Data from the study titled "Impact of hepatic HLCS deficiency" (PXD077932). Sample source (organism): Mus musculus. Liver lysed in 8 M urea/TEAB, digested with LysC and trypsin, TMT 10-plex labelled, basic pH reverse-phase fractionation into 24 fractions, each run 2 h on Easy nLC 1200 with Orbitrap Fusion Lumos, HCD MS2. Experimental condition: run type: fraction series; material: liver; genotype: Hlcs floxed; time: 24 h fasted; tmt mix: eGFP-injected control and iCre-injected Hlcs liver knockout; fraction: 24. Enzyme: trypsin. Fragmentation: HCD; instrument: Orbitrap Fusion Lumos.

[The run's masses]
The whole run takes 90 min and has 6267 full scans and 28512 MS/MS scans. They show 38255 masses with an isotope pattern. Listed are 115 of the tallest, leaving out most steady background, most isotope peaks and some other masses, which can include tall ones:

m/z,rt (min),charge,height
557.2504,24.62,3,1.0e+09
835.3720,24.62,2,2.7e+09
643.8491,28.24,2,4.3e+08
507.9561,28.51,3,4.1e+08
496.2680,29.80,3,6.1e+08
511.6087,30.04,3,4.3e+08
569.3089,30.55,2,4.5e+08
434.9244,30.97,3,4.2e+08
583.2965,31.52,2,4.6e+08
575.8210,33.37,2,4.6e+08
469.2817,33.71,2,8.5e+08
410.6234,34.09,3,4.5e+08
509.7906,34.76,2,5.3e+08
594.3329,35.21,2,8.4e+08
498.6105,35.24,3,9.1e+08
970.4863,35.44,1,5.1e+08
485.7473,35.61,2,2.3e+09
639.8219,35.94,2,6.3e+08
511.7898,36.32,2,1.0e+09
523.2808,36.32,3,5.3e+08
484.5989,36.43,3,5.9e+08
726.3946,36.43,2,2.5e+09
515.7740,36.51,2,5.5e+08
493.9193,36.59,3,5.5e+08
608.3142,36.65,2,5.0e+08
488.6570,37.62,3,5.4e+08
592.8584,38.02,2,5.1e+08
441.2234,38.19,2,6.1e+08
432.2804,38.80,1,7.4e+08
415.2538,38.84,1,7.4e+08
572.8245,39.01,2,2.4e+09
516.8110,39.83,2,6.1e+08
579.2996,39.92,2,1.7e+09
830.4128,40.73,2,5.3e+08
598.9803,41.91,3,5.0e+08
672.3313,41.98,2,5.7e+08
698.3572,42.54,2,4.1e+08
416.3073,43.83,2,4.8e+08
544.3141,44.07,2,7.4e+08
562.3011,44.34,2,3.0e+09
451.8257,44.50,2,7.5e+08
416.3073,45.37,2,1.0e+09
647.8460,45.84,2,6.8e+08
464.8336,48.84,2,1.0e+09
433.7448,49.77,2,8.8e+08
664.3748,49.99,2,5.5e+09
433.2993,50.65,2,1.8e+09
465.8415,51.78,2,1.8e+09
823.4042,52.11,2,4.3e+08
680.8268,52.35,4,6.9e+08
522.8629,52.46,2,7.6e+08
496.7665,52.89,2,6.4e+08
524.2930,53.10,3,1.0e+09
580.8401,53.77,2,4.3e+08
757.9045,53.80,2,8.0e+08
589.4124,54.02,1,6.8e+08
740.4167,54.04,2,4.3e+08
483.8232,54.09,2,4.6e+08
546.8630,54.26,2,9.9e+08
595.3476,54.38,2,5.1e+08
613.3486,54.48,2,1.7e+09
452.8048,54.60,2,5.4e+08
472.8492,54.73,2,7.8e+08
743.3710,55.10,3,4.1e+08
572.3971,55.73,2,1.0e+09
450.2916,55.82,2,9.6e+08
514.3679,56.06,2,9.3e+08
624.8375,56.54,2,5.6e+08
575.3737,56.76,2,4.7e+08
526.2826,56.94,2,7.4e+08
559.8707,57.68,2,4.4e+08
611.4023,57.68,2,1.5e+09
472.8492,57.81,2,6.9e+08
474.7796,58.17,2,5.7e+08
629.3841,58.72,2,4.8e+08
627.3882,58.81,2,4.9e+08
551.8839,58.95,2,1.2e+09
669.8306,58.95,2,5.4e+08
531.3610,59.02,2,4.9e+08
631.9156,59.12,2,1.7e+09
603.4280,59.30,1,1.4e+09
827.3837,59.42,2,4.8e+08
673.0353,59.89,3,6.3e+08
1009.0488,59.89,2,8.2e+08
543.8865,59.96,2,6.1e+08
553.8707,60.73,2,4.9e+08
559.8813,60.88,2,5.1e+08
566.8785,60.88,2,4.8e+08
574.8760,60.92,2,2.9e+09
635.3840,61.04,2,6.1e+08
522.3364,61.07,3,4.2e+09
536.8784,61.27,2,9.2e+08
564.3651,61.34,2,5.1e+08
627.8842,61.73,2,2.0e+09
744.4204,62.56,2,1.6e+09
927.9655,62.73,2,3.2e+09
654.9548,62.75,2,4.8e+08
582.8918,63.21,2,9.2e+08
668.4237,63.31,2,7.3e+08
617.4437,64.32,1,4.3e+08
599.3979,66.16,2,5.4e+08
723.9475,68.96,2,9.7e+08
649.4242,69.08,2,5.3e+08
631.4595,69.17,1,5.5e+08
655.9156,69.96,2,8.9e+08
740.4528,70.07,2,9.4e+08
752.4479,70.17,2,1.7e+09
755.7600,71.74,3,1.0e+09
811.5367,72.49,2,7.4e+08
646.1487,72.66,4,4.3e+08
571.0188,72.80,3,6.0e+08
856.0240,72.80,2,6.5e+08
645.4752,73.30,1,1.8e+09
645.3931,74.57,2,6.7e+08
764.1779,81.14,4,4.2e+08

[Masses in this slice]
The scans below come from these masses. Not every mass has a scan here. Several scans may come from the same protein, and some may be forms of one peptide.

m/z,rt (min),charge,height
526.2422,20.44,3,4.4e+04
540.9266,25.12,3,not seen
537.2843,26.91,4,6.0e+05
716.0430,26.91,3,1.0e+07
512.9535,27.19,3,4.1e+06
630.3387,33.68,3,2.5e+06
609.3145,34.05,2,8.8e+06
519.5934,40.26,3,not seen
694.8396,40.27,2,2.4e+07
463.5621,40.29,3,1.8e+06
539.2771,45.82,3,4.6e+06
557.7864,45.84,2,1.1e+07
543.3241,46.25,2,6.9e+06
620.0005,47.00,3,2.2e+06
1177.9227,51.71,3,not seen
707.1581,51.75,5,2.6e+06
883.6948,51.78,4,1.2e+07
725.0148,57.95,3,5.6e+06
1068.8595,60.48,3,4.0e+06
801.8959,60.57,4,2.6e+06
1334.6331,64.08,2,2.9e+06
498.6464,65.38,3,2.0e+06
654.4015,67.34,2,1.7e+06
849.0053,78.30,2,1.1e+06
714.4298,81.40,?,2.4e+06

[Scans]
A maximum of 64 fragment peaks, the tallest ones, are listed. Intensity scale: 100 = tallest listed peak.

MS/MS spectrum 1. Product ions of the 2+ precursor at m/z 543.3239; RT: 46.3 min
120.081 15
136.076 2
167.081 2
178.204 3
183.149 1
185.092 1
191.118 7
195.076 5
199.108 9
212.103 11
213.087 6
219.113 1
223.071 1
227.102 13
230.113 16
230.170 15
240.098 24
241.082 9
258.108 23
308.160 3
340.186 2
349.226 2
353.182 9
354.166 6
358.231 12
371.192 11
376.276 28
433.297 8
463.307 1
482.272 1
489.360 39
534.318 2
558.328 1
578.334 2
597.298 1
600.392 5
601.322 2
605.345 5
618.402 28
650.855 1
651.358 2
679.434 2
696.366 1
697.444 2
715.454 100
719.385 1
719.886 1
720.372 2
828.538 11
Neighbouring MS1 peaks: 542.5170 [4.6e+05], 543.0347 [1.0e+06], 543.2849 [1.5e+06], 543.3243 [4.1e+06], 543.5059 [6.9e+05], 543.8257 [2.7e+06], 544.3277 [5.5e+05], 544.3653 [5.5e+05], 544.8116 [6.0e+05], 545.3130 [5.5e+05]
Peak annotations: 199.108 (PE-CO internal), 227.102 (PE internal), 230.113 (a2), 230.170 (cleaved tag), 240.098 (b2-H2O), 241.082 (b2-NH3), 258.108 (b2), 340.186 (ELP internal), 349.226 (y4-H2O 2+), 353.182 (b3-H2O), 354.166 (b3-NH3), 358.231 (y4 2+), 371.192 (b3), 376.276 (y1), 489.360 (y2), 534.318 (precursor-H2O 2+), 600.392 (y3-H2O), 618.402 (y3), 697.444 (y4-H2O), 715.454 (y4), 828.538 (y5)
Best candidate: QELPELK[TMT6plex] (99%)
Source protein: Glycerophosphocholine phosphodiesterase GPCPD1 (Gpcpd1, Q8C0L9)

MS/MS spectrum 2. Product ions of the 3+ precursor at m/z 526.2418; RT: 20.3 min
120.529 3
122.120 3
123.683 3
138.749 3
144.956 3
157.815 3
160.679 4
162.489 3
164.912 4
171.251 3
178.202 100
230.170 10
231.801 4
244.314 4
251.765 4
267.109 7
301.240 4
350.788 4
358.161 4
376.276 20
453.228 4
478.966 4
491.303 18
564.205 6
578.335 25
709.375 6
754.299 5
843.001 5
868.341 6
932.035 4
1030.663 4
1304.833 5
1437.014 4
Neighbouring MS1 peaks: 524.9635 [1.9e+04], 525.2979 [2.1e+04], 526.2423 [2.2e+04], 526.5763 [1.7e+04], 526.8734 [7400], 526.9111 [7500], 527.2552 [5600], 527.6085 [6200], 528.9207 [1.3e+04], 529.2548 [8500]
Peak annotations: 230.170 (cleaved tag), 267.109 (b2), 376.276 (y1), 491.303 (y2), 564.205 (b5-H2O), 578.335 (y3), 709.375 (y4), 754.299 (b7), 868.341 (b8)
Best candidate: EHEADTANMSDK[TMT6plex] (99%)
Source protein: N-alpha-acetyltransferase 15, NatA auxiliary subunit (Naa15, Q80UM3)

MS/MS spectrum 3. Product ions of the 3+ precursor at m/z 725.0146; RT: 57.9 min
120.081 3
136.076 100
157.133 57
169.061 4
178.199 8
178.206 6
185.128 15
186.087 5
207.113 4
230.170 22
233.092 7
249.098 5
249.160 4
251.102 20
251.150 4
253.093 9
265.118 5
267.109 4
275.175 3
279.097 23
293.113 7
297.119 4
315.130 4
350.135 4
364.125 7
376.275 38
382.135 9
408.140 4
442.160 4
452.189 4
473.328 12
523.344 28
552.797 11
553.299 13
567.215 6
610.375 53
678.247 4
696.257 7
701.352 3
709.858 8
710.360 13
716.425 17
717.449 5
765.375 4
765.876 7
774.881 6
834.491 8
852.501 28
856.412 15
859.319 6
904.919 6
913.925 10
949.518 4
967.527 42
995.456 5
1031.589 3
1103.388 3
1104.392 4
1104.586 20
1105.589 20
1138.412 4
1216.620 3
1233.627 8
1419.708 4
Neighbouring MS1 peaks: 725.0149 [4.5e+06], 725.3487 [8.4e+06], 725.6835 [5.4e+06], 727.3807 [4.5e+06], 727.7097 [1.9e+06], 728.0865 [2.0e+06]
Peak annotations: 120.081 (immonium F), 136.076 (immonium Y), 157.133 (a2), 185.128 (b2), 186.087 (GQ internal), 230.170 (cleaved tag), 249.098 (EH-H2O internal), 251.102 (YD-CO internal), 253.093 (HD internal), 265.118 (YE-CO internal), 267.109 (EH internal), 279.097 (YD internal), 293.113 (YE internal), 297.119 (EGQ-H2O internal), 315.130 (EGQ internal), 350.135 (YEG internal), 364.125 (EHD-H2O internal), 376.275 (y1), 382.135 (EHD internal), 408.140 (DYE internal), 442.160 (YDY internal), 452.189 (GQEH internal), 523.344 (y2), 552.797 (y7 2+), 553.299 (y7 2+ M+1), 610.375 (y3), 701.352 (y10-NH3 2+), 709.858 (y10 2+), 710.360 (y10 2+ M+1), 765.375 (y11-H2O 2+), 765.876 (y11-H2O 2+ M+1), 834.491 (y5-H2O), 852.501 (y5), 904.919 (y13-NH3 2+), 949.518 (y6-H2O), 967.527 (y6), 1104.586 (y7), 1105.589 (y7 M+1), 1233.627 (y8)
Best candidate: ALYDYEGQEHDELSFK[TMT6plex] (99%)
Source protein: Protein kinase C and casein kinase substrate in neurons protein 2 (Pacsin2, Q9WVE8)

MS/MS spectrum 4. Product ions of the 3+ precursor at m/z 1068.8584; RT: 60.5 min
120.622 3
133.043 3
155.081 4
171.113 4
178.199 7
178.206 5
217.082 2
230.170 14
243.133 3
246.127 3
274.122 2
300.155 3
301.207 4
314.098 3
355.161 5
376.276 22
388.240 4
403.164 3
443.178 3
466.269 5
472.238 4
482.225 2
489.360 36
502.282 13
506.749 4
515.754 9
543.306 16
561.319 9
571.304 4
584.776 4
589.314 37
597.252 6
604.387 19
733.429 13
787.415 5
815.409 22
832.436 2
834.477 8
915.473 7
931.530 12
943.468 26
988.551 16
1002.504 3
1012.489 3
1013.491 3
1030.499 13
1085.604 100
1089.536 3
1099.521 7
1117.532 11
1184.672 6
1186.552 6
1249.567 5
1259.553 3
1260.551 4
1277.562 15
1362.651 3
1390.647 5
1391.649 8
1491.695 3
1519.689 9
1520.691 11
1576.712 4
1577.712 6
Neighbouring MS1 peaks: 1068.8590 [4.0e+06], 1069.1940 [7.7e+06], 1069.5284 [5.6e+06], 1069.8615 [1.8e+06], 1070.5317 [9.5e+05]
Peak annotations: 133.043 (immonium C(cam)), 155.081 (PG internal), 171.113 (GL internal), 217.082 (SE internal), 230.170 (cleaved tag), 243.133 (LE internal), 246.127 (C[Carbamidomethyl]L-CO internal), 274.122 (C[Carbamidomethyl]L internal), 300.155 (LEG internal), 301.207 (b1), 355.161 (PEQ internal), 376.276 (y1), 388.240 (b2), 403.164 (C[Carbamidomethyl]LE internal), 443.178 (PTED internal), 466.269 (y6 2+), 482.225 (PGPTE internal), 489.360 (y2), 502.282 (b3), 543.306 (y8 2+), 561.319 (a4), 571.304 (b4-H2O), 589.314 (b4), 597.252 (PGPTED internal), 604.387 (y3), 733.429 (y4), 787.415 (a6), 815.409 (b6), 834.477 (y5), 915.473 (a7), 931.530 (y6), 943.468 (b7), 988.551 (y7), 1002.504 (a8), 1012.489 (b8-H2O), 1013.491 (b8-H2O M+1), 1030.499 (b8), 1085.604 (y8), 1089.536 (a9), 1099.521 (b9-H2O), 1117.532 (b9), 1184.672 (y9), 1249.567 (a10), 1259.553 (b10-H2O), 1260.551 (b10-H2O M+1), 1277.562 (b10), 1362.651 (a11), 1390.647 (b11), 1391.649 (b11 M+1), 1491.695 (a12), 1519.689 (b12), 1520.691 (b12 M+1), 1576.712 (b13), 1577.712 (b13 M+1)
Best candidate: [TMT6plex]-ASNSPEQSSC[Carbamidomethyl]LEGLDSEVPGPTEDLK[TMT6plex] (99%)
Source protein: Leucine-rich repeat flightless-interacting protein 1 (Lrrfip1, Q3UZ39)

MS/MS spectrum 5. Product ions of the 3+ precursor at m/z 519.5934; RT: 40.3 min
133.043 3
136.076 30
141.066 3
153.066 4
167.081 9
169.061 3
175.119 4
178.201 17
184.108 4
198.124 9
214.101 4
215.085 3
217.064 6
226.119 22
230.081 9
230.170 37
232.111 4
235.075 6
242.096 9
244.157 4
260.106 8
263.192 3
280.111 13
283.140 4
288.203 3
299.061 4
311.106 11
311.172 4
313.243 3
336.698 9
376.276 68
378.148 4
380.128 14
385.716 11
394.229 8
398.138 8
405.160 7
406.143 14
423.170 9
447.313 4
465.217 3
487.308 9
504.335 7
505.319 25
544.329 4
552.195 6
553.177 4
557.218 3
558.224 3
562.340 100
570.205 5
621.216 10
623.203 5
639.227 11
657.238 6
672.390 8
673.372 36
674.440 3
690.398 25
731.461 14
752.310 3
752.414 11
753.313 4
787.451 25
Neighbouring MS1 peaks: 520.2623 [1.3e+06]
Peak annotations: 136.076 (immonium Y), 198.124 (PQ-CO internal), 217.064 (M[Oxidation]S-H2O internal), 226.119 (PQ internal), 230.170 (cleaved tag), 232.111 (a2), 235.075 (M[Oxidation]S internal), 242.096 (b2-H2O), 244.157 (y2-H2O 2+), 260.106 (b2), 283.140 (PQG internal), 311.106 (YM[Oxidation] internal), 336.698 (y4-H2O 2+), 376.276 (y1), 380.128 (YM[Oxidation]S-H2O internal), 385.716 (y5-NH3 2+), 394.229 (y5 2+), 398.138 (YM[Oxidation]S internal), 405.160 (b3-H2O), 406.143 (b3-NH3), 423.170 (b3), 487.308 (y2-H2O), 505.319 (y2), 544.329 (y3-H2O), 552.195 (b4-H2O), 553.177 (b4-NH3), 562.340 (y3), 570.205 (b4), 639.227 (b5-H2O), 657.238 (b5), 672.390 (y4-H2O), 673.372 (y4-NH3), 690.398 (y4), 752.310 (b6-H2O), 787.451 (y5)
Best candidate: QMYM[Oxidation]SLPQGEK[TMT6plex] (99%)
Source protein: Glutamine synthetase (Glul, P15105)

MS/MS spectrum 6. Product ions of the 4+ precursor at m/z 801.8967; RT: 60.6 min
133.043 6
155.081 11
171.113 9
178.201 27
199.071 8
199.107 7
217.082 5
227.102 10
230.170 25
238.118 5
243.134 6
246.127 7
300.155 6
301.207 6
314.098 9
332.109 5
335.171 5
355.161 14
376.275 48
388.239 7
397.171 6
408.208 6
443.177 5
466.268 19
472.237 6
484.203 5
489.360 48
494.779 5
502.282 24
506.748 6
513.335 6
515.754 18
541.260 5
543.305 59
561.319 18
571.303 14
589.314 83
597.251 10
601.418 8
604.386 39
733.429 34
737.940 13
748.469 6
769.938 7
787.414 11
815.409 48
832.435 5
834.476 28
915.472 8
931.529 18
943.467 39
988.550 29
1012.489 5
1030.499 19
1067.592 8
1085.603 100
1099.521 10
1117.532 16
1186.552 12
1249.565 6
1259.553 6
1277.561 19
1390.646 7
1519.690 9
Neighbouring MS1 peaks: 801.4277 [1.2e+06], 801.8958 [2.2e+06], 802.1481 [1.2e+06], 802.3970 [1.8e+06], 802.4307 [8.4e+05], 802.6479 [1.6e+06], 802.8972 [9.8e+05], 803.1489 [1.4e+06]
The same neutral mass as scan 4, in a different charge state and at about the same time. Recurring here: scan 4's y3, y4, y5, y6, y6 2+, y7, y8 and y8 2+.
Peak annotations: 133.043 (immonium C(cam)), 155.081 (PG internal), 171.113 (GL internal), 199.071 (SE-H2O internal), 199.107 (PT internal), 217.082 (SE internal), 227.102 (PE internal), 230.170 (cleaved tag), 243.134 (LE internal), 300.155 (LEG internal), 301.207 (b1), 314.098 (DSE-H2O internal), 332.109 (DSE internal), 355.161 (PEQ internal), 376.275 (y1), 388.239 (b2), 443.177 (PTED internal), 466.268 (y6 2+), 489.360 (y2), 494.779 (y7 2+), 502.282 (b3), 543.305 (y8 2+), 561.319 (a4), 571.303 (b4-H2O), 589.314 (b4), 597.251 (PGPTED internal), 604.386 (y3), 733.429 (y4), 787.414 (a6), 815.409 (b6), 834.476 (y5), 915.472 (a7), 931.529 (y6), 943.467 (b7), 988.550 (y7), 1012.489 (b8-H2O), 1030.499 (b8), 1067.592 (y8-H2O), 1085.603 (y8), 1099.521 (b9-H2O), 1117.532 (b9), 1249.565 (a10), 1259.553 (b10-H2O), 1277.561 (b10), 1390.646 (b11), 1519.690 (b12)
Best candidate: [TMT6plex]-ASNSPEQSSC[Carbamidomethyl]LEGLDSEVPGPTEDLK[TMT6plex] (99%)
Source protein: Leucine-rich repeat flightless-interacting protein 1 (Lrrfip1, Q3UZ39)

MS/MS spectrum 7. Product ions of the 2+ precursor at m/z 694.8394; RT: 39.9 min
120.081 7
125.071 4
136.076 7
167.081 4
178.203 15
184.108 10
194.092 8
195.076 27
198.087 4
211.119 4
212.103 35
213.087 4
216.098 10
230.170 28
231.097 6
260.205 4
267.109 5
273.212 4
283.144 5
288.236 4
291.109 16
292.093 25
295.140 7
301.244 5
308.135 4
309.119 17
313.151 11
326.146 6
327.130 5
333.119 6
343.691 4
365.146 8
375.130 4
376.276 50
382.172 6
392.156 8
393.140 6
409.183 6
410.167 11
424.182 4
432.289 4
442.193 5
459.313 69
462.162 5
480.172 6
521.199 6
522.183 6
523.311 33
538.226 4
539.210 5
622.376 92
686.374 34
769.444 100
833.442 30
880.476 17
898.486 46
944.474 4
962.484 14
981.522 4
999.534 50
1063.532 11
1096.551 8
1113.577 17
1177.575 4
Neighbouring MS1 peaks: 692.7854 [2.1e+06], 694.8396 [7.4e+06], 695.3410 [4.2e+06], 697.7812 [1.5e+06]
Peak annotations: 120.081 (immonium F), 136.076 (immonium Y), 184.108 (a2), 194.092 (b2-H2O), 195.076 (b2-NH3), 212.103 (b2), 230.170 (cleaved tag), 295.140 (PNT-H2O internal), 308.135 (b3-H2O), 309.119 (b3-NH3), 313.151 (PNT internal), 326.146 (b3), 376.276 (y1), 409.183 (b4-H2O), 410.167 (b4-NH3), 442.193 (PNTE internal), 459.313 (y2-CH4SO), 523.311 (y2), 538.226 (b5-H2O), 539.210 (b5-NH3), 622.376 (y3-CH4SO), 686.374 (y3), 769.444 (y4-CH4SO), 833.442 (y4), 898.486 (y5-CH4SO), 944.474 (y5-H2O), 962.484 (y5), 999.534 (y6-CH4SO), 1063.532 (y6), 1113.577 (y7-CH4SO), 1177.575 (y7)
Best candidate: NPNTEFYM[Oxidation]K[TMT6plex] (99%)
Source protein: Cytochrome P450 2A4 (Cyp2a4, P15392) (or a close relative)

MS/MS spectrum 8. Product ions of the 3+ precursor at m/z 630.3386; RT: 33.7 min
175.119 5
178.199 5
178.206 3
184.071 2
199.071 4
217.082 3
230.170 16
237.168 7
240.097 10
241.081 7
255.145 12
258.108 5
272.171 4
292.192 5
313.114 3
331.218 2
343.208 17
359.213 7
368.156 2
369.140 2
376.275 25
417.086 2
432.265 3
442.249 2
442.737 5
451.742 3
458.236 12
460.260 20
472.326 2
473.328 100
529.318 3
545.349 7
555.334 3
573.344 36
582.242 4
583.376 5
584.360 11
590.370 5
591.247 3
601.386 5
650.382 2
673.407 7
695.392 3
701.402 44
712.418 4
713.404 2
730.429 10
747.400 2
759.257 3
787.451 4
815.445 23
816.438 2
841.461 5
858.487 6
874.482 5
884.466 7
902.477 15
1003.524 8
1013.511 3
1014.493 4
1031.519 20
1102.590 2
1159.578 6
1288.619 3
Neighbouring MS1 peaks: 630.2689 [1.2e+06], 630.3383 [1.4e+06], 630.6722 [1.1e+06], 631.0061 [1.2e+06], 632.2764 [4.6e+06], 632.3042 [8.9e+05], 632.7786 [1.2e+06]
Peak annotations: 199.071 (SE-H2O internal), 217.082 (SE internal), 230.170 (cleaved tag), 237.168 (y2 2+), 240.097 (EQ-H2O internal), 258.108 (EQ internal), 331.218 (a1), 359.213 (b1), 376.275 (y1), 432.265 (a2), 442.249 (b2-H2O), 460.260 (b2), 473.328 (y2), 545.349 (a3), 555.334 (b3-H2O), 573.344 (b3), 583.376 (y3-H2O), 584.360 (y3-NH3), 601.386 (y3), 673.407 (a4), 701.402 (b4), 712.418 (y4-H2O), 713.404 (y4-NH3), 730.429 (y4), 787.451 (a5), 815.445 (b5), 841.461 (y5-NH3), 858.487 (y5), 874.482 (a6), 884.466 (b6-H2O), 902.477 (b6), 1003.524 (a7), 1013.511 (b7-H2O), 1014.493 (b7-NH3), 1031.519 (b7), 1159.578 (b8), 1288.619 (b9)
Best candidate: [TMT6plex]-ETLQNSEQEQPK[TMT6plex] (99%)
Source protein: Leucine-rich repeat flightless-interacting protein 1 (Lrrfip1, Q3UZ39)

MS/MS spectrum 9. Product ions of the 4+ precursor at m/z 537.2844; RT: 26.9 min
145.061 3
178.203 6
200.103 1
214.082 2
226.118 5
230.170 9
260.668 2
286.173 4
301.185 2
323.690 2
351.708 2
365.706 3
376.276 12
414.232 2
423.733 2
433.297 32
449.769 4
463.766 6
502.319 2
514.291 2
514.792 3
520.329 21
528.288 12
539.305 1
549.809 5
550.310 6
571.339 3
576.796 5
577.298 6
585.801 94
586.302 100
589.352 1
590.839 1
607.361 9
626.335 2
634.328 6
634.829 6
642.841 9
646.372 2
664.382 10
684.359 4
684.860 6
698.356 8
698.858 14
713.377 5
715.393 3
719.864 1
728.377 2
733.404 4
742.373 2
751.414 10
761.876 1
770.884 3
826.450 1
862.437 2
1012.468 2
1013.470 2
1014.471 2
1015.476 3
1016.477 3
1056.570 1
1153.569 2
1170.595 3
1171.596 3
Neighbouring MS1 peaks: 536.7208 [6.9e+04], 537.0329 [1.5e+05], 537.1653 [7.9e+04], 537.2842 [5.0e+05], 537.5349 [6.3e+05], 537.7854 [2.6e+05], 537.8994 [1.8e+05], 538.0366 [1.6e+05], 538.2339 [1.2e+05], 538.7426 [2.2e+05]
Peak annotations: 145.061 (GS internal), 226.118 (PQ internal), 230.170 (cleaved tag), 260.668 (y3 2+), 301.185 (b4 2+), 323.690 (y5-H2O 2+), 365.706 (b5 2+), 376.276 (y1), 414.232 (b6 2+), 433.297 (y2), 463.766 (b7 2+), 502.319 (y3-H2O), 520.329 (y3), 528.288 (b8 2+), 576.796 (b9-H2O 2+), 577.298 (b9-H2O 2+ M+1), 585.801 (b9 2+), 586.302 (b9 2+ M+1), 589.352 (y4-H2O), 607.361 (y4), 634.328 (b10 2+), 634.829 (b10 2+ M+1), 646.372 (y5-H2O), 664.382 (y5), 698.356 (b11 2+), 698.858 (b11 2+ M+1), 713.377 (b5-NH3), 733.404 (y6-H2O), 751.414 (y6), 761.876 (b13-NH3 2+), 1153.569 (b9-NH3), 1170.595 (b9), 1171.596 (b9 M+1)
Best candidate: [TMT6plex]-AGSREPVEDPQSGSSGK[TMT6plex] (99%)
Source protein: Leucine-rich repeat flightless-interacting protein 1 (Lrrfip1, Q3UZ39)

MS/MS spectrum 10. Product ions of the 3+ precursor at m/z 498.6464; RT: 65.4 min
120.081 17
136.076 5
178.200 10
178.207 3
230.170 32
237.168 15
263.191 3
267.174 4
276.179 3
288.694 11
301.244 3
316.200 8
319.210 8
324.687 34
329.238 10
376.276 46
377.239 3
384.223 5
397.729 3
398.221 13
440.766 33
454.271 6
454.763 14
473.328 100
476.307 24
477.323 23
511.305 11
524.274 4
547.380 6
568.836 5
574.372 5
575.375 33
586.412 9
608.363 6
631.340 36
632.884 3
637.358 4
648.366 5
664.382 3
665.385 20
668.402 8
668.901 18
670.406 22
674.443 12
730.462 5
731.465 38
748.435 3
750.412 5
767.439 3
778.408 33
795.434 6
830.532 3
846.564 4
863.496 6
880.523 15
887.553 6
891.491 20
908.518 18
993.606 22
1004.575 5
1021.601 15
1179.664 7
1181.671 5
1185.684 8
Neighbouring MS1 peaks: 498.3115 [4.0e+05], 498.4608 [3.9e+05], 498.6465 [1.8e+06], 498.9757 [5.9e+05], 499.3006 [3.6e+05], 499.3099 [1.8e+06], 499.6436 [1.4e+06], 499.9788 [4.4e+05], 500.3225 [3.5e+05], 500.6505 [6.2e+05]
Peak annotations: 120.081 (immonium F), 230.170 (cleaved tag), 237.168 (y2 2+), 267.174 (b2 2+), 324.687 (b3 2+), 376.276 (y1), 377.239 (b1), 398.221 (b4 2+), 454.763 (b5 2+), 473.328 (y2), 511.305 (b6 2+), 586.412 (y3), 631.340 (b3-NH3), 648.366 (b3), 767.439 (a4), 778.408 (b4-NH3), 795.434 (b4), 846.564 (y5), 880.523 (a5), 891.491 (b5-NH3), 908.518 (b5), 993.606 (a6), 1004.575 (b6-NH3), 1021.601 (b6)
Best candidate: [TMT6plex]-FRDFLLPK[TMT6plex] (99%)
Source protein: Cytochrome P450 2A4 (Cyp2a4, P15392) (or a close relative)
Probable co-eluting peptide: [TMT6plex]-VFVVGVGMTK[TMT6plex]/3 at m/z 498.98, with 476.307 (b2), 477.323 (y2), 575.375 (b3), 608.363 (y3), 665.385 (y4), 674.443 (b4), 731.465 (b5), 830.532 (b6), 887.553 (b7)

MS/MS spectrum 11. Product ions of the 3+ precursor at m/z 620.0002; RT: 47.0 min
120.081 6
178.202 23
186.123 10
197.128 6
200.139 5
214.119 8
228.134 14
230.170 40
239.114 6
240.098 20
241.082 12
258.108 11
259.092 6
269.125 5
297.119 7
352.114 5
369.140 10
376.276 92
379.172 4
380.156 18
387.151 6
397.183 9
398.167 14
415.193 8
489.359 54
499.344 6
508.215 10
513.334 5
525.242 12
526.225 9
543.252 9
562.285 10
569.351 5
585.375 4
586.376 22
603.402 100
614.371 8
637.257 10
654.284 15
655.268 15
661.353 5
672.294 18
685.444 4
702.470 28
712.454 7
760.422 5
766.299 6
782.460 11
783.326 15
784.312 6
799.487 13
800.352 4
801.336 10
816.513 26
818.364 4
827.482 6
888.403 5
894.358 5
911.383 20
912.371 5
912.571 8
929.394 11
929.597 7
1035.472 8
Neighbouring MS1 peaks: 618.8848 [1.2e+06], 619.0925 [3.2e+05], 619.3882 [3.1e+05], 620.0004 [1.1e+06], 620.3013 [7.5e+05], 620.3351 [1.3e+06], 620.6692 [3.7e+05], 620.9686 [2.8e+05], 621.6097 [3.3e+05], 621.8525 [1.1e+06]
Peak annotations: 186.123 (NV-CO internal), 200.139 (LN-CO internal), 214.119 (NV internal), 228.134 (LN internal), 230.170 (cleaved tag), 239.114 (b2-H2O), 240.098 (b2-NH3), 241.082 (EE-H2O internal), 258.108 (QE internal), 259.092 (EE internal), 297.119 (b3-NH3), 369.140 (QEE-H2O internal), 376.276 (y1), 387.151 (QEE internal), 397.183 (b4-H2O), 398.167 (b4-NH3), 415.193 (b4), 489.359 (y2), 525.242 (b5-H2O), 526.225 (b5-NH3), 543.252 (b5), 586.376 (y3-NH3), 603.402 (y3), 654.284 (b6-H2O), 655.268 (b6-NH3), 672.294 (b6), 685.444 (y4-NH3), 702.470 (y4), 783.326 (b7-H2O), 784.312 (b7-NH3), 799.487 (y5-NH3), 801.336 (b7), 816.513 (y5), 911.383 (b8-H2O), 912.371 (b8-NH3), 912.571 (y6-NH3), 929.394 (b8), 929.597 (y6)
Best candidate: QQGTQEEQLNVNLK[TMT6plex] (99%)
Source protein: Basal cell adhesion molecule (Bcam, Q9R069)

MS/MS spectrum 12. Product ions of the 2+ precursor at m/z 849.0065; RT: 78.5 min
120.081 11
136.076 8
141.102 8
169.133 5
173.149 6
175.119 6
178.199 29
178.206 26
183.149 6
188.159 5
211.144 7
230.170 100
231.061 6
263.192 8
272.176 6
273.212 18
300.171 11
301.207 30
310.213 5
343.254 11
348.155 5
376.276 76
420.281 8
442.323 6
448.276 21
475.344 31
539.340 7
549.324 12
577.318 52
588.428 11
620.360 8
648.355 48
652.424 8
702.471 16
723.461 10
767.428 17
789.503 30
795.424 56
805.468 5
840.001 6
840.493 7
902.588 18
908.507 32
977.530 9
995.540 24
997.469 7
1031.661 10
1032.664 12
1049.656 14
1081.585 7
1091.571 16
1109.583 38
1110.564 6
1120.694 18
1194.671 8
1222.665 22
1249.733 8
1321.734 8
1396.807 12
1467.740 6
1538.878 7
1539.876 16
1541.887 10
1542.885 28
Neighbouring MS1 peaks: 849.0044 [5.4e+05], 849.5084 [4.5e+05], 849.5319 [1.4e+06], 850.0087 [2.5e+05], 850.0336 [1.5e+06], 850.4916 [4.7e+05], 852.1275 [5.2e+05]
Peak annotations: 120.081 (immonium F), 230.170 (cleaved tag), 273.212 (a1), 301.207 (b1), 348.155 (FEA internal), 376.276 (y1), 420.281 (a2), 448.276 (b2), 475.344 (y2), 549.324 (a3), 577.318 (b3), 588.428 (y3), 620.360 (a4), 648.355 (b4), 702.471 (y4), 767.428 (a5), 789.503 (y5), 795.424 (b5), 840.001 (precursor-H2O 2+), 840.493 (precursor-NH3 2+), 902.588 (y6), 908.507 (b6), 977.530 (b7-H2O), 995.540 (b7), 1049.656 (y7), 1081.585 (a8), 1091.571 (b8-H2O), 1109.583 (b8), 1120.694 (y8), 1194.671 (a9), 1222.665 (b9), 1249.733 (y9), 1321.734 (b10), 1396.807 (y10)
Best candidate: [TMT6plex]-AFEAFLSNIVK[TMT6plex] (99%)
Source protein: Fibronectin type-III domain-containing protein 3A (Fndc3a, Q8BX90)

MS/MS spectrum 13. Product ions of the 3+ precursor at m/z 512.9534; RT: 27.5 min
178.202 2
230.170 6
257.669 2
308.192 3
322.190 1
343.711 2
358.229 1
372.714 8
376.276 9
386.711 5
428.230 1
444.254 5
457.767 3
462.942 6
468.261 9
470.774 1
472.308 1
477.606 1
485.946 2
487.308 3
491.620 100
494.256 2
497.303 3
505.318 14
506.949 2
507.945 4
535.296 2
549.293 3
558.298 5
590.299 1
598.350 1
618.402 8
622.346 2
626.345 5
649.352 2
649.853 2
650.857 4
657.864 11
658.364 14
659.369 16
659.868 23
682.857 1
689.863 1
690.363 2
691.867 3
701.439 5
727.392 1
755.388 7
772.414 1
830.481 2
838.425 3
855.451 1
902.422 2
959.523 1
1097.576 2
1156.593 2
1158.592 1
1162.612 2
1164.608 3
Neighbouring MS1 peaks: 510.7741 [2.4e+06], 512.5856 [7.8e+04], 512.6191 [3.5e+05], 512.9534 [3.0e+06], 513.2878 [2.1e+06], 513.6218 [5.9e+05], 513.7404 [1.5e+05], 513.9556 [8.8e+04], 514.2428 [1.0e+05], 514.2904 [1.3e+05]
Peak annotations: 230.170 (cleaved tag), 257.669 (b2 2+), 322.190 (b3 2+), 358.229 (b1), 376.276 (y1), 386.711 (b4 2+), 487.308 (y2-H2O), 491.620 (precursor-CH4SO 3+), 497.303 (b2-NH3), 505.318 (y2), 506.949 (precursor-H2O 3+), 618.402 (y3), 626.345 (b3-NH3), 701.439 (y4-CH4SO), 755.388 (b4-NH3), 772.414 (b4), 830.481 (y5-CH4SO), 855.451 (b5-CH4SO), 902.422 (b5-NH3), 959.523 (y6-CH4SO), 1097.576 (b7-CH4SO)
Best candidate: [TMT6plex]-QREEM[Oxidation]LEK[TMT6plex] (99%)
Source protein: Leucine-rich repeat flightless-interacting protein 1 (Lrrfip1, Q3UZ39)

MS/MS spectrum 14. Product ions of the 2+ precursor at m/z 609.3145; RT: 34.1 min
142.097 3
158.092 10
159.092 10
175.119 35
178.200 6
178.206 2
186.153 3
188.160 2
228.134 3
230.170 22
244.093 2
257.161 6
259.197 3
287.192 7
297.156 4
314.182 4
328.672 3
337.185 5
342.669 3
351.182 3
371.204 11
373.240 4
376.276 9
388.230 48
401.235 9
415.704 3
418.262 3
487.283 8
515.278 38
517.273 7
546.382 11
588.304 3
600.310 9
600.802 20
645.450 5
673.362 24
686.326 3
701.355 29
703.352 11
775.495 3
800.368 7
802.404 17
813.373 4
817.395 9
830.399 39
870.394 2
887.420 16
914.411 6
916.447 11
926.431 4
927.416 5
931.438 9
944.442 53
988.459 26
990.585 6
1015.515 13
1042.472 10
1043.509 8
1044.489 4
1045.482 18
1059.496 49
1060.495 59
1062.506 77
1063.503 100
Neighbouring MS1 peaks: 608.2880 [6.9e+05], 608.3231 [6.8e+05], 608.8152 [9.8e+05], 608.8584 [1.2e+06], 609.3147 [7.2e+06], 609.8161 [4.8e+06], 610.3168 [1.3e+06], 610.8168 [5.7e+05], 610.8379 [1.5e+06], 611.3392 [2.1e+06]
Peak annotations: 158.092 (y1-NH3), 159.092 (immonium W), 175.119 (y1), 230.170 (cleaved tag), 244.093 (EGG internal), 257.161 (y2-NH3), 259.197 (a1), 287.192 (b1), 314.182 (y3-NH3), 371.204 (y4-NH3), 373.240 (a2), 388.230 (y4), 401.235 (b2), 487.283 (a3), 515.278 (b3), 517.273 (y5), 600.310 (precursor-H2O 2+), 600.802 (precursor-NH3 2+), 673.362 (a4), 686.326 (y6-NH3), 701.355 (b4), 703.352 (y6), 800.368 (y7-NH3), 802.404 (a5), 813.373 (b5-NH3), 817.395 (y7), 830.399 (b5), 870.394 (b6-NH3), 887.420 (b6), 914.411 (y8-NH3), 916.447 (a7), 926.431 (b7-H2O), 927.416 (b7-NH3), 931.438 (y8), 944.442 (b7), 1015.515 (a8), 1043.509 (b8)
Best candidate: [TMT6plex]-GNNWEGGVR (99%)
Source protein: Steryl-sulfatase (Sts, P50427)

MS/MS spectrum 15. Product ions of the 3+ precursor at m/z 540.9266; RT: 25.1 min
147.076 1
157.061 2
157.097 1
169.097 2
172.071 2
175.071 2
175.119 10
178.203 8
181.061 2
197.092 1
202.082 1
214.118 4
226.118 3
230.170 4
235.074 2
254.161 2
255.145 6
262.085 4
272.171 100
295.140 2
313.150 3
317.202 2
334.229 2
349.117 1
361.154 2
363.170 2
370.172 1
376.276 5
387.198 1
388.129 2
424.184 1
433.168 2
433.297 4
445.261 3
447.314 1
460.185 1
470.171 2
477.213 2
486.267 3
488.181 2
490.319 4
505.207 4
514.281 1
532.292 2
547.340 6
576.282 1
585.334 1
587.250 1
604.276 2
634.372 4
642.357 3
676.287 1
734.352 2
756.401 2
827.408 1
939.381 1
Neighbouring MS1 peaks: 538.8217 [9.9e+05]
Peak annotations: 147.076 (SS-CO internal), 157.061 (SS-H2O internal), 157.097 (GV internal), 172.071 (NG internal), 175.071 (SS internal), 175.119 (y1), 197.092 (b2-NH3), 202.082 (SN internal), 214.118 (b2), 235.074 (M[Oxidation]S internal), 254.161 (y2-H2O), 255.145 (y2-NH3), 262.085 (NM[Oxidation] internal), 272.171 (y2), 349.117 (NM[Oxidation]S internal), 361.154 (b3), 370.172 (y3-NH3), 387.198 (y3), 477.213 (a5), 486.267 (y4), 488.181 (b5-NH3), 505.207 (b5), 576.282 (a6), 585.334 (y5), 587.250 (b6-NH3), 604.276 (b6), 642.357 (y6), 756.401 (y7)
Best candidate: VNM[Oxidation]SGVSSSNGVVDPR (99%)
Source protein: Ubiquitin-conjugating enzyme E2 variant 1 (Ube2v1, Q9CZY3)

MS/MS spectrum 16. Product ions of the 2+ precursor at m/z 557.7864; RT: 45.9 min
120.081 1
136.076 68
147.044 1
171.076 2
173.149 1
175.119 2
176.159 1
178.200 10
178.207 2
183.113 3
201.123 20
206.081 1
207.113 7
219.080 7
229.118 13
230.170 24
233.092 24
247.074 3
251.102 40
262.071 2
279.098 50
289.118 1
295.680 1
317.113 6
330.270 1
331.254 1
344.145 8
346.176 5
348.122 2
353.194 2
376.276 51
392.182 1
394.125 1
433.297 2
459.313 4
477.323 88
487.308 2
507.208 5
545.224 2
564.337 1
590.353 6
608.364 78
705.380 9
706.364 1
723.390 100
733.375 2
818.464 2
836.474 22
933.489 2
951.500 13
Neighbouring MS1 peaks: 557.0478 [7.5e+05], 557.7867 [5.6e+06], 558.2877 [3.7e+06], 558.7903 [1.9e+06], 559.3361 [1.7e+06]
Peak annotations: 136.076 (immonium Y), 201.123 (DI-CO internal), 219.080 (DM-CO internal), 229.118 (DI internal), 230.170 (cleaved tag), 247.074 (DM internal), 251.102 (a2), 279.098 (b2), 344.145 (DID internal), 348.122 (DMT internal), 353.194 (y4-H2O 2+), 376.276 (y1), 392.182 (b3), 459.313 (y2-H2O), 477.323 (y2), 507.208 (b4), 590.353 (y3-H2O), 608.364 (y3), 705.380 (y4-H2O), 706.364 (y4-NH3), 723.390 (y4), 818.464 (y5-H2O), 836.474 (y5), 933.489 (y6-H2O), 951.500 (y6)
Best candidate: YDIDMTK[TMT6plex] (99%)
Source protein: NADH dehydrogenase [ubiquinone] iron-sulfur protein 8, mitochondrial (Ndufs8, Q8K3J1)

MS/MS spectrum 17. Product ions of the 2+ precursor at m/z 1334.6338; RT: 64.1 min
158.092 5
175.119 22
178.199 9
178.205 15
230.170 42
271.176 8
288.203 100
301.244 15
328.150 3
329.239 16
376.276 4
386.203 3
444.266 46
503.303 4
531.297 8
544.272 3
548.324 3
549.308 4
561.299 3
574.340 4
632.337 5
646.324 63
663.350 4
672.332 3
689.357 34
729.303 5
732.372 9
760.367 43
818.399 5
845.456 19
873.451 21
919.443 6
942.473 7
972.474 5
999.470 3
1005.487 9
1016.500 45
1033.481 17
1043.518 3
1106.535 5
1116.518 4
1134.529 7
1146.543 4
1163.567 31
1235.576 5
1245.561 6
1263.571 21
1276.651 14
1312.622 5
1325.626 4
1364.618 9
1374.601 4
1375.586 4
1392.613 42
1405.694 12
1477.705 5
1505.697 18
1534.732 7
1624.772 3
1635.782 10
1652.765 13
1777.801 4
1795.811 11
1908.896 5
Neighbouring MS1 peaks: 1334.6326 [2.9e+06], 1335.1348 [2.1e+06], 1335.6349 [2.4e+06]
Peak annotations: 158.092 (y1-NH3), 175.119 (y1), 230.170 (cleaved tag), 271.176 (y2-NH3), 288.203 (y2), 301.244 (a1), 328.150 (PTE internal), 329.239 (b1), 386.203 (y3-NH3), 444.266 (b2), 503.303 (a3), 531.297 (b3), 544.272 (y5-NH3), 561.299 (y5), 632.337 (y6), 646.324 (b4), 672.332 (y7-NH3), 689.357 (y7), 732.372 (a5), 760.367 (b5), 818.399 (y8), 845.456 (a6), 873.451 (b6), 919.443 (y9), 999.470 (y10-NH3), 1005.487 (a7), 1016.500 (y10), 1033.481 (b7), 1106.535 (a8), 1116.518 (b8-H2O), 1134.529 (b8), 1146.543 (y11-NH3), 1163.567 (y11), 1235.576 (a9), 1245.561 (b9-H2O), 1263.571 (b9), 1276.651 (y12), 1325.626 (precursor-H2O 2+), 1364.618 (a10), 1374.601 (b10-H2O), 1375.586 (b10-NH3), 1392.613 (b10), 1405.694 (y13), 1477.705 (a11), 1505.697 (b11), 1534.732 (y14), 1624.772 (a12), 1635.782 (y15), 1652.765 (b12), 1777.801 (y16-H2O), 1795.811 (y16), 1908.896 (y17)
Best candidate: [TMT6plex]-VDSDNLC[Carbamidomethyl]TEEIFPTEGAGTDLR (99%)
Source protein: NADH-ubiquinone oxidoreductase 75 kDa subunit, mitochondrial (Ndufs1, Q91VD9)

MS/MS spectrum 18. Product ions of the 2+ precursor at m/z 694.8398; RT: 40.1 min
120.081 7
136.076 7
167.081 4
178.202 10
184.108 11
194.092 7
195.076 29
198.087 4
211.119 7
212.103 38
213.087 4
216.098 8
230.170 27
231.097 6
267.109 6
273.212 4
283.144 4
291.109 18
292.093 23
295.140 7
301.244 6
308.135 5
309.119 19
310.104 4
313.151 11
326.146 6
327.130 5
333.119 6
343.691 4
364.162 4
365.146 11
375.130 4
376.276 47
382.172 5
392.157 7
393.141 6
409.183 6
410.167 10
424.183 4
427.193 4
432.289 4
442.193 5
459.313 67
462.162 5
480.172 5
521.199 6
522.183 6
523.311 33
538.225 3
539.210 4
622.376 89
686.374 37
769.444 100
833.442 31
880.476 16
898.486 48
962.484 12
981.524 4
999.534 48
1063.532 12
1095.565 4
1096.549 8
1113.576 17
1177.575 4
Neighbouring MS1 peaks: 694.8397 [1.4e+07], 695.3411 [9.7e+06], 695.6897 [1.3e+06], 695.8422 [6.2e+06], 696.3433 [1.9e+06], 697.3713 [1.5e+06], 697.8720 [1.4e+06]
The same precursor as scan 7 and at about the same time. The peaks in common include scan 7's b3, y1, y2, y3, y4, y5, y6 and y7.
Peak annotations: 120.081 (immonium F), 136.076 (immonium Y), 184.108 (a2), 194.092 (b2-H2O), 195.076 (b2-NH3), 212.103 (b2), 230.170 (cleaved tag), 295.140 (PNT-H2O internal), 308.135 (b3-H2O), 309.119 (b3-NH3), 313.151 (PNT internal), 326.146 (b3), 376.276 (y1), 409.183 (b4-H2O), 410.167 (b4-NH3), 427.193 (b4), 442.193 (PNTE internal), 459.313 (y2-CH4SO), 523.311 (y2), 538.225 (b5-H2O), 539.210 (b5-NH3), 622.376 (y3-CH4SO), 686.374 (y3), 769.444 (y4-CH4SO), 833.442 (y4), 898.486 (y5-CH4SO), 962.484 (y5), 999.534 (y6-CH4SO), 1063.532 (y6), 1113.576 (y7-CH4SO), 1177.575 (y7)
Best candidate: NPNTEFYM[Oxidation]K[TMT6plex] (99%)
Source protein: Cytochrome P450 2A4 (Cyp2a4, P15392) (or a close relative)

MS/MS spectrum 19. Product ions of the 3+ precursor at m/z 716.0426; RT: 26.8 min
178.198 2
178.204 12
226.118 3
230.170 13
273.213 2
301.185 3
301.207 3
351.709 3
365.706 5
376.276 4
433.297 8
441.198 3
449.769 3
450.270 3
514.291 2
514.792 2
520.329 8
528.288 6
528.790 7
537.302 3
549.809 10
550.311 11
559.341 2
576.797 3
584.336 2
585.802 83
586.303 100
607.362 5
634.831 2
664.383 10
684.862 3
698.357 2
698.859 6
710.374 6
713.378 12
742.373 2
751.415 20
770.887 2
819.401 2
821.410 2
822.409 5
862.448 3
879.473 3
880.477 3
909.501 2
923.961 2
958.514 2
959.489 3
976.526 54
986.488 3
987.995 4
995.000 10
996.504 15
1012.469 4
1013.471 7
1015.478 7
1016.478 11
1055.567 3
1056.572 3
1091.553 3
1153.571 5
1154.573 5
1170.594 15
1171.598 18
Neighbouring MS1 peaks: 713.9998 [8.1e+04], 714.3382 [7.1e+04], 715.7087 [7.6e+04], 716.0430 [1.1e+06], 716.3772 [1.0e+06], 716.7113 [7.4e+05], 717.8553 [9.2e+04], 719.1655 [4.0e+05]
The same neutral mass as scan 9, in a different charge state and at about the same time. The peaks in common include that scan's b9 2+, b11 2+, y1, y2, y3, y4, y5 and y6.
Peak annotations: 226.118 (PQ internal), 230.170 (cleaved tag), 273.213 (a1), 301.185 (b4 2+), 301.207 (b1), 365.706 (b5 2+), 376.276 (y1), 433.297 (y2), 441.198 (PVED internal), 520.329 (y3), 528.288 (b8 2+), 528.790 (b8 2+ M+1), 576.797 (b9-H2O 2+), 584.336 (b4-NH3), 585.802 (b9 2+), 586.303 (b9 2+ M+1), 607.362 (y4), 664.383 (y5), 698.357 (b11 2+), 710.374 (precursor-NH3 3+), 713.378 (b5-NH3), 751.415 (y6), 862.448 (y7-NH3), 879.473 (y7), 880.477 (y7 M+1), 909.501 (b7-NH3), 958.514 (y8-H2O), 976.526 (y8), 1055.567 (b8), 1056.572 (b8 M+1), 1091.553 (y9), 1153.571 (b9-NH3), 1154.573 (b9-NH3 M+1), 1170.594 (b9), 1171.598 (b9 M+1)
Best candidate: [TMT6plex]-AGSREPVEDPQSGSSGK[TMT6plex] (99%)
Source protein: Leucine-rich repeat flightless-interacting protein 1 (Lrrfip1, Q3UZ39)

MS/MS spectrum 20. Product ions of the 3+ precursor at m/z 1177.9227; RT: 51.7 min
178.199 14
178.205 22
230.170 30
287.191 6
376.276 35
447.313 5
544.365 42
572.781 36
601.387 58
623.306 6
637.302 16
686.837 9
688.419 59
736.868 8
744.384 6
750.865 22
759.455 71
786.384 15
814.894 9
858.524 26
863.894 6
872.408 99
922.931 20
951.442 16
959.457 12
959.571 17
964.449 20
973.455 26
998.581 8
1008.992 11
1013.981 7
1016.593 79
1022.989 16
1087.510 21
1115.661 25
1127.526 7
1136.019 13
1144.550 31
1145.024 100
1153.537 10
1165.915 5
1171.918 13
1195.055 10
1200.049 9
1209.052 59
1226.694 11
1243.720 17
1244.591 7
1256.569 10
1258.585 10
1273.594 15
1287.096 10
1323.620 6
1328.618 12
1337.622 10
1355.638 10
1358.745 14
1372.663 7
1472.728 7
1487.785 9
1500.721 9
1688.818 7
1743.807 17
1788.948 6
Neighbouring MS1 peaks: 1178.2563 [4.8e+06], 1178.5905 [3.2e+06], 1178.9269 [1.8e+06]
Peak annotations: 230.170 (cleaved tag), 287.191 (b1), 376.276 (y1), 447.313 (y2), 544.365 (y3), 572.781 (b9 2+), 601.387 (y4), 637.302 (b10 2+), 686.837 (b11 2+), 688.419 (y5), 744.384 (b6), 750.865 (b12 2+), 759.455 (y6), 786.384 (b13 2+), 814.894 (b14 2+), 858.524 (y7), 863.894 (b15-NH3 2+), 872.408 (b15 2+), 922.931 (b16 2+), 959.571 (y8), 964.449 (b17-H2O 2+), 973.455 (b17 2+), 998.581 (y9-H2O), 1013.981 (b18-H2O 2+), 1016.593 (y9), 1022.989 (b18 2+), 1087.510 (b19 2+), 1115.661 (y10), 1127.526 (b9-NH3), 1136.019 (b20-H2O 2+), 1144.550 (b9), 1145.024 (b20 2+), 1171.918 (precursor-H2O 3+), 1200.049 (b21-H2O 2+), 1209.052 (b21 2+), 1226.694 (y11-NH3), 1243.720 (y11), 1256.569 (b10-NH3), 1258.585 (b22 2+), 1273.594 (b10), 1287.096 (b23 2+), 1328.618 (b24-H2O 2+), 1337.622 (b24 2+), 1355.638 (b11-NH3), 1358.745 (y12), 1372.663 (b11), 1472.728 (a12), 1487.785 (y13), 1500.721 (b12), 1743.807 (b15), 1788.948 (y16)
Best candidate: [TMT6plex]-GTGGNQREDEVQAGDTTVEDQVGTVASGPAK[TMT6plex] (99%)
Source protein: Leucine-rich repeat flightless-interacting protein 1 (Lrrfip1, Q3UZ39)

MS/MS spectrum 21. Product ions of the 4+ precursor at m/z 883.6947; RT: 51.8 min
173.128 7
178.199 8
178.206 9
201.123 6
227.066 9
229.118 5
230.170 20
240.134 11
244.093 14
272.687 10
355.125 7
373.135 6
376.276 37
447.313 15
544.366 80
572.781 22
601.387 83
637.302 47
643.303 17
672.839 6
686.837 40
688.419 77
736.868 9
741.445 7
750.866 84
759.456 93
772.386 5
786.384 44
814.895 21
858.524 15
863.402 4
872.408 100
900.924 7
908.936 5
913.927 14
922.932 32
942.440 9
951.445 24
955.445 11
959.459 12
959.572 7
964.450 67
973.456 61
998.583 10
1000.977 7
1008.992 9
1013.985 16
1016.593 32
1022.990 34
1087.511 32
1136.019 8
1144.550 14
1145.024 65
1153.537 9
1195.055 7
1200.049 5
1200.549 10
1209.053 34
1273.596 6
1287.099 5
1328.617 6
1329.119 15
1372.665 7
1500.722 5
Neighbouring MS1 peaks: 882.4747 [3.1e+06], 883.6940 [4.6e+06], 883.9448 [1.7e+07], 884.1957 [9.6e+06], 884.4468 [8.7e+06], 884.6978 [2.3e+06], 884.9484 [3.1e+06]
The same neutral mass as scan 20, in a different charge state and at about the same time. Recurring here: that scan's y2, y3, y4, y5, y6, y7, y8 and y9.
Peak annotations: 173.128 (TV-CO internal), 201.123 (TV internal), 229.118 (EV internal), 230.170 (cleaved tag), 244.093 (DQ internal), 272.687 (y3 2+), 355.125 (EDQ-H2O internal), 373.135 (EDQ internal), 376.276 (y1), 447.313 (y2), 544.366 (y3), 572.781 (b9 2+), 601.387 (y4), 637.302 (b10 2+), 686.837 (b11 2+), 688.419 (y5), 741.445 (y6-H2O), 750.866 (b12 2+), 759.456 (y6), 786.384 (b13 2+), 814.895 (b14 2+), 858.524 (y7), 863.402 (b15-H2O 2+), 872.408 (b15 2+), 913.927 (b16-H2O 2+), 922.932 (b16 2+), 959.572 (y8), 964.450 (b17-H2O 2+), 973.456 (b17 2+), 998.583 (y9-H2O), 1013.985 (b18-H2O 2+), 1016.593 (y9), 1022.990 (b18 2+), 1087.511 (b19 2+), 1136.019 (b20-H2O 2+), 1144.550 (b9), 1145.024 (b20 2+), 1200.049 (b21-H2O 2+), 1200.549 (b21-NH3 2+), 1209.053 (b21 2+), 1273.596 (b10), 1287.099 (b23 2+), 1328.617 (b24-H2O 2+), 1329.119 (b24-NH3 2+), 1372.665 (b11), 1500.722 (b12)
Best candidate: [TMT6plex]-GTGGNQREDEVQAGDTTVEDQVGTVASGPAK[TMT6plex] (99%)
Source protein: Leucine-rich repeat flightless-interacting protein 1 (Lrrfip1, Q3UZ39)

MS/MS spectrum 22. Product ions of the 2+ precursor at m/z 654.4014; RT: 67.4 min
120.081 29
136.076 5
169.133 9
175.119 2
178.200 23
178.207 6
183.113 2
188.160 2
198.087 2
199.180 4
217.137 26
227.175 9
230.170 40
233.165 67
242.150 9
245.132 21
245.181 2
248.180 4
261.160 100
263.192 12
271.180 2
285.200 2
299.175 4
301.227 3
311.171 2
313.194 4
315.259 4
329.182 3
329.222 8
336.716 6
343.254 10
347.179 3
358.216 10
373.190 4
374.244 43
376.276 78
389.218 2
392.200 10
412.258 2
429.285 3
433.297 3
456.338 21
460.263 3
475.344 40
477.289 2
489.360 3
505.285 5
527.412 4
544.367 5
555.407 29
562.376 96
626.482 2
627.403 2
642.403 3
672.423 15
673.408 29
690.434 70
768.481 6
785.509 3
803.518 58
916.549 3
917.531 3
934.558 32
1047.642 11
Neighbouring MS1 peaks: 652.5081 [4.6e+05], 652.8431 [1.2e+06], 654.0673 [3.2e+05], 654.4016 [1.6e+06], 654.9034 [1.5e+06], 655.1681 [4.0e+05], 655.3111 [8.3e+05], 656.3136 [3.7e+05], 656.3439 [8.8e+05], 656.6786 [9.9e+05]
Peak annotations: 120.081 (immonium F), 199.180 (LL-CO internal), 217.137 (LM-CO internal), 227.175 (LL internal), 230.170 (cleaved tag), 233.165 (a2), 242.150 (LQ internal), 245.132 (LM internal), 261.160 (b2), 311.171 (LQS-H2O internal), 329.182 (LQS internal), 336.716 (y4-H2O 2+), 358.216 (LLM internal), 373.190 (MLQ internal), 374.244 (b3), 376.276 (y1), 475.344 (y2), 477.289 (a4), 505.285 (b4), 544.367 (y3-H2O), 562.376 (y3), 672.423 (y4-H2O), 673.408 (y4-NH3), 690.434 (y4), 785.509 (y5-H2O), 803.518 (y5), 916.549 (y6-H2O), 917.531 (y6-NH3), 934.558 (y6), 1047.642 (y7)
Best candidate: FLLMLQSVK[TMT6plex] (99%)
Source protein: N-alpha-acetyltransferase 15, NatA auxiliary subunit (Naa15, Q80UM3) (or a close relative)

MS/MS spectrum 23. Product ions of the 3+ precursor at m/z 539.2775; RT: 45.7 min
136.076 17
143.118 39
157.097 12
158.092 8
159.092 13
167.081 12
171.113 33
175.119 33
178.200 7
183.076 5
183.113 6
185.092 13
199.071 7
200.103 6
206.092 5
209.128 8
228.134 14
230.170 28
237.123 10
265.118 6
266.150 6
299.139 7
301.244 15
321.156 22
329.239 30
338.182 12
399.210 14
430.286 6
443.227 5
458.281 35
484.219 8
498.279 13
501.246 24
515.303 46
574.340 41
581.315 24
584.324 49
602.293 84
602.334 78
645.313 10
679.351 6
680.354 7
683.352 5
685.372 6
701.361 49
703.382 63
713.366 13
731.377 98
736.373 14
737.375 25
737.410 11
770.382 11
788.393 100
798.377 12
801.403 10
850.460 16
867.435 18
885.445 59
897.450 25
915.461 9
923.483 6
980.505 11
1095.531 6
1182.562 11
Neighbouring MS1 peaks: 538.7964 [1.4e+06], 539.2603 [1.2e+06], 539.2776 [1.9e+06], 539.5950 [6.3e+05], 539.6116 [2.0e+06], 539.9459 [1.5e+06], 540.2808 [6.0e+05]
Peak annotations: 136.076 (immonium Y), 157.097 (PS-CO internal), 158.092 (y1-NH3), 167.081 (PS-H2O internal), 175.119 (y1), 185.092 (PS internal), 230.170 (cleaved tag), 237.123 (TY-CO internal), 265.118 (TY internal), 301.244 (a1), 321.156 (y2-NH3), 329.239 (b1), 338.182 (y2), 430.286 (a2), 443.227 (y7 2+), 458.281 (b2), 484.219 (y3-NH3), 501.246 (y3), 515.303 (b3), 574.340 (a4), 584.324 (b4-H2O), 602.293 (y4), 602.334 (b4), 683.352 (y5-H2O), 701.361 (y5), 703.382 (a5), 713.366 (b5-H2O), 731.377 (b5), 770.382 (y6-H2O), 788.393 (y6), 867.435 (y7-H2O), 885.445 (y7), 897.450 (b7-H2O), 915.461 (b7)
Best candidate: [TMT6plex]-VEGSEPSVTYYR (99%)
Source protein: Cytochrome b5 type B (Cyb5b, Q9CQX2)

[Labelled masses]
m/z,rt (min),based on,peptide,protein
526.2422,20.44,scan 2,EHEADTANMSDK[TMT6plex],Naa15
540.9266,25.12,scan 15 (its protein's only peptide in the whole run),VNM[Oxidation]SGVSSSNGVVDPR,Ube2v1 (rests on one peptide)
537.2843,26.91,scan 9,[TMT6plex]-AGSREPVEDPQSGSSGK[TMT6plex],Lrrfip1
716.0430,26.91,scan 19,[TMT6plex]-AGSREPVEDPQSGSSGK[TMT6plex],Lrrfip1
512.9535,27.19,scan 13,[TMT6plex]-QREEM[Oxidation]LEK[TMT6plex],Lrrfip1
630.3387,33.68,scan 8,[TMT6plex]-ETLQNSEQEQPK[TMT6plex],Lrrfip1
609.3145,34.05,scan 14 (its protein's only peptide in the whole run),[TMT6plex]-GNNWEGGVR,Sts (rests on one peptide)
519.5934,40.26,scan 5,QMYM[Oxidation]SLPQGEK[TMT6plex],Glul
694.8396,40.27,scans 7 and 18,NPNTEFYM[Oxidation]K[TMT6plex],Cyp2a4 (or a close relative)
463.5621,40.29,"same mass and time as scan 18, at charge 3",NPNTEFYM[Oxidation]K[TMT6plex],Cyp2a4 (or a close relative)
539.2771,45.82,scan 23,[TMT6plex]-VEGSEPSVTYYR,Cyb5b
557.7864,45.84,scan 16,YDIDMTK[TMT6plex],Ndufs8
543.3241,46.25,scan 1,QELPELK[TMT6plex],Gpcpd1
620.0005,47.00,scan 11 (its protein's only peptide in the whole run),QQGTQEEQLNVNLK[TMT6plex],Bcam (rests on one peptide)
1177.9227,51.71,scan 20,[TMT6plex]-GTGGNQREDEVQAGDTTVEDQVGTVASGPAK[TMT6plex],Lrrfip1
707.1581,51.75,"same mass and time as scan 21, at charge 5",[TMT6plex]-GTGGNQREDEVQAGDTTVEDQVGTVASGPAK[TMT6plex],Lrrfip1
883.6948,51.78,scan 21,[TMT6plex]-GTGGNQREDEVQAGDTTVEDQVGTVASGPAK[TMT6plex],Lrrfip1
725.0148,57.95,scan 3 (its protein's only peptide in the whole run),ALYDYEGQEHDELSFK[TMT6plex],Pacsin2 (rests on one peptide)
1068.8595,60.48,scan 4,[TMT6plex]-ASNSPEQSSC[Carbamidomethyl]LEGLDSEVPGPTEDLK[TMT6plex],Lrrfip1
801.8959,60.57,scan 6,[TMT6plex]-ASNSPEQSSC[Carbamidomethyl]LEGLDSEVPGPTEDLK[TMT6plex],Lrrfip1
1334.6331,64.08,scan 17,[TMT6plex]-VDSDNLC[Carbamidomethyl]TEEIFPTEGAGTDLR,Ndufs1
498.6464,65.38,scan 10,[TMT6plex]-FRDFLLPK[TMT6plex],Cyp2a4 (or a close relative)
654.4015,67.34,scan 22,FLLMLQSVK[TMT6plex],Naa15 (or a close relative)
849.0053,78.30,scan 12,[TMT6plex]-AFEAFLSNIVK[TMT6plex],Fndc3a
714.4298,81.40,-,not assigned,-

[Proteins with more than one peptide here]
- Scans 2 and 22: 2 peptides of N-alpha-acetyltransferase 15, NatA auxiliary subunit (Naa15, Q80UM3). These scans cover residues 579-590 and 688-696 of its 865 residues. 1 of the peptides could also come from a close relative.
- Scans 4, 6, 8, 9, 13, 19, 20 and 21: 5 peptides of Leucine-rich repeat flightless-interacting protein 1 (Lrrfip1, Q3UZ39). These scans cover residues 187-194, 260-271, 345-370, 402-432 and 612-628 of its 729 residues.
- Scans 7, 10 and 18: 2 peptides of Cytochrome P450 2A4 (Cyp2a4, P15392). These scans cover residues 281-289 and 380-387 of its 494 residues. Each could also come from a close relative.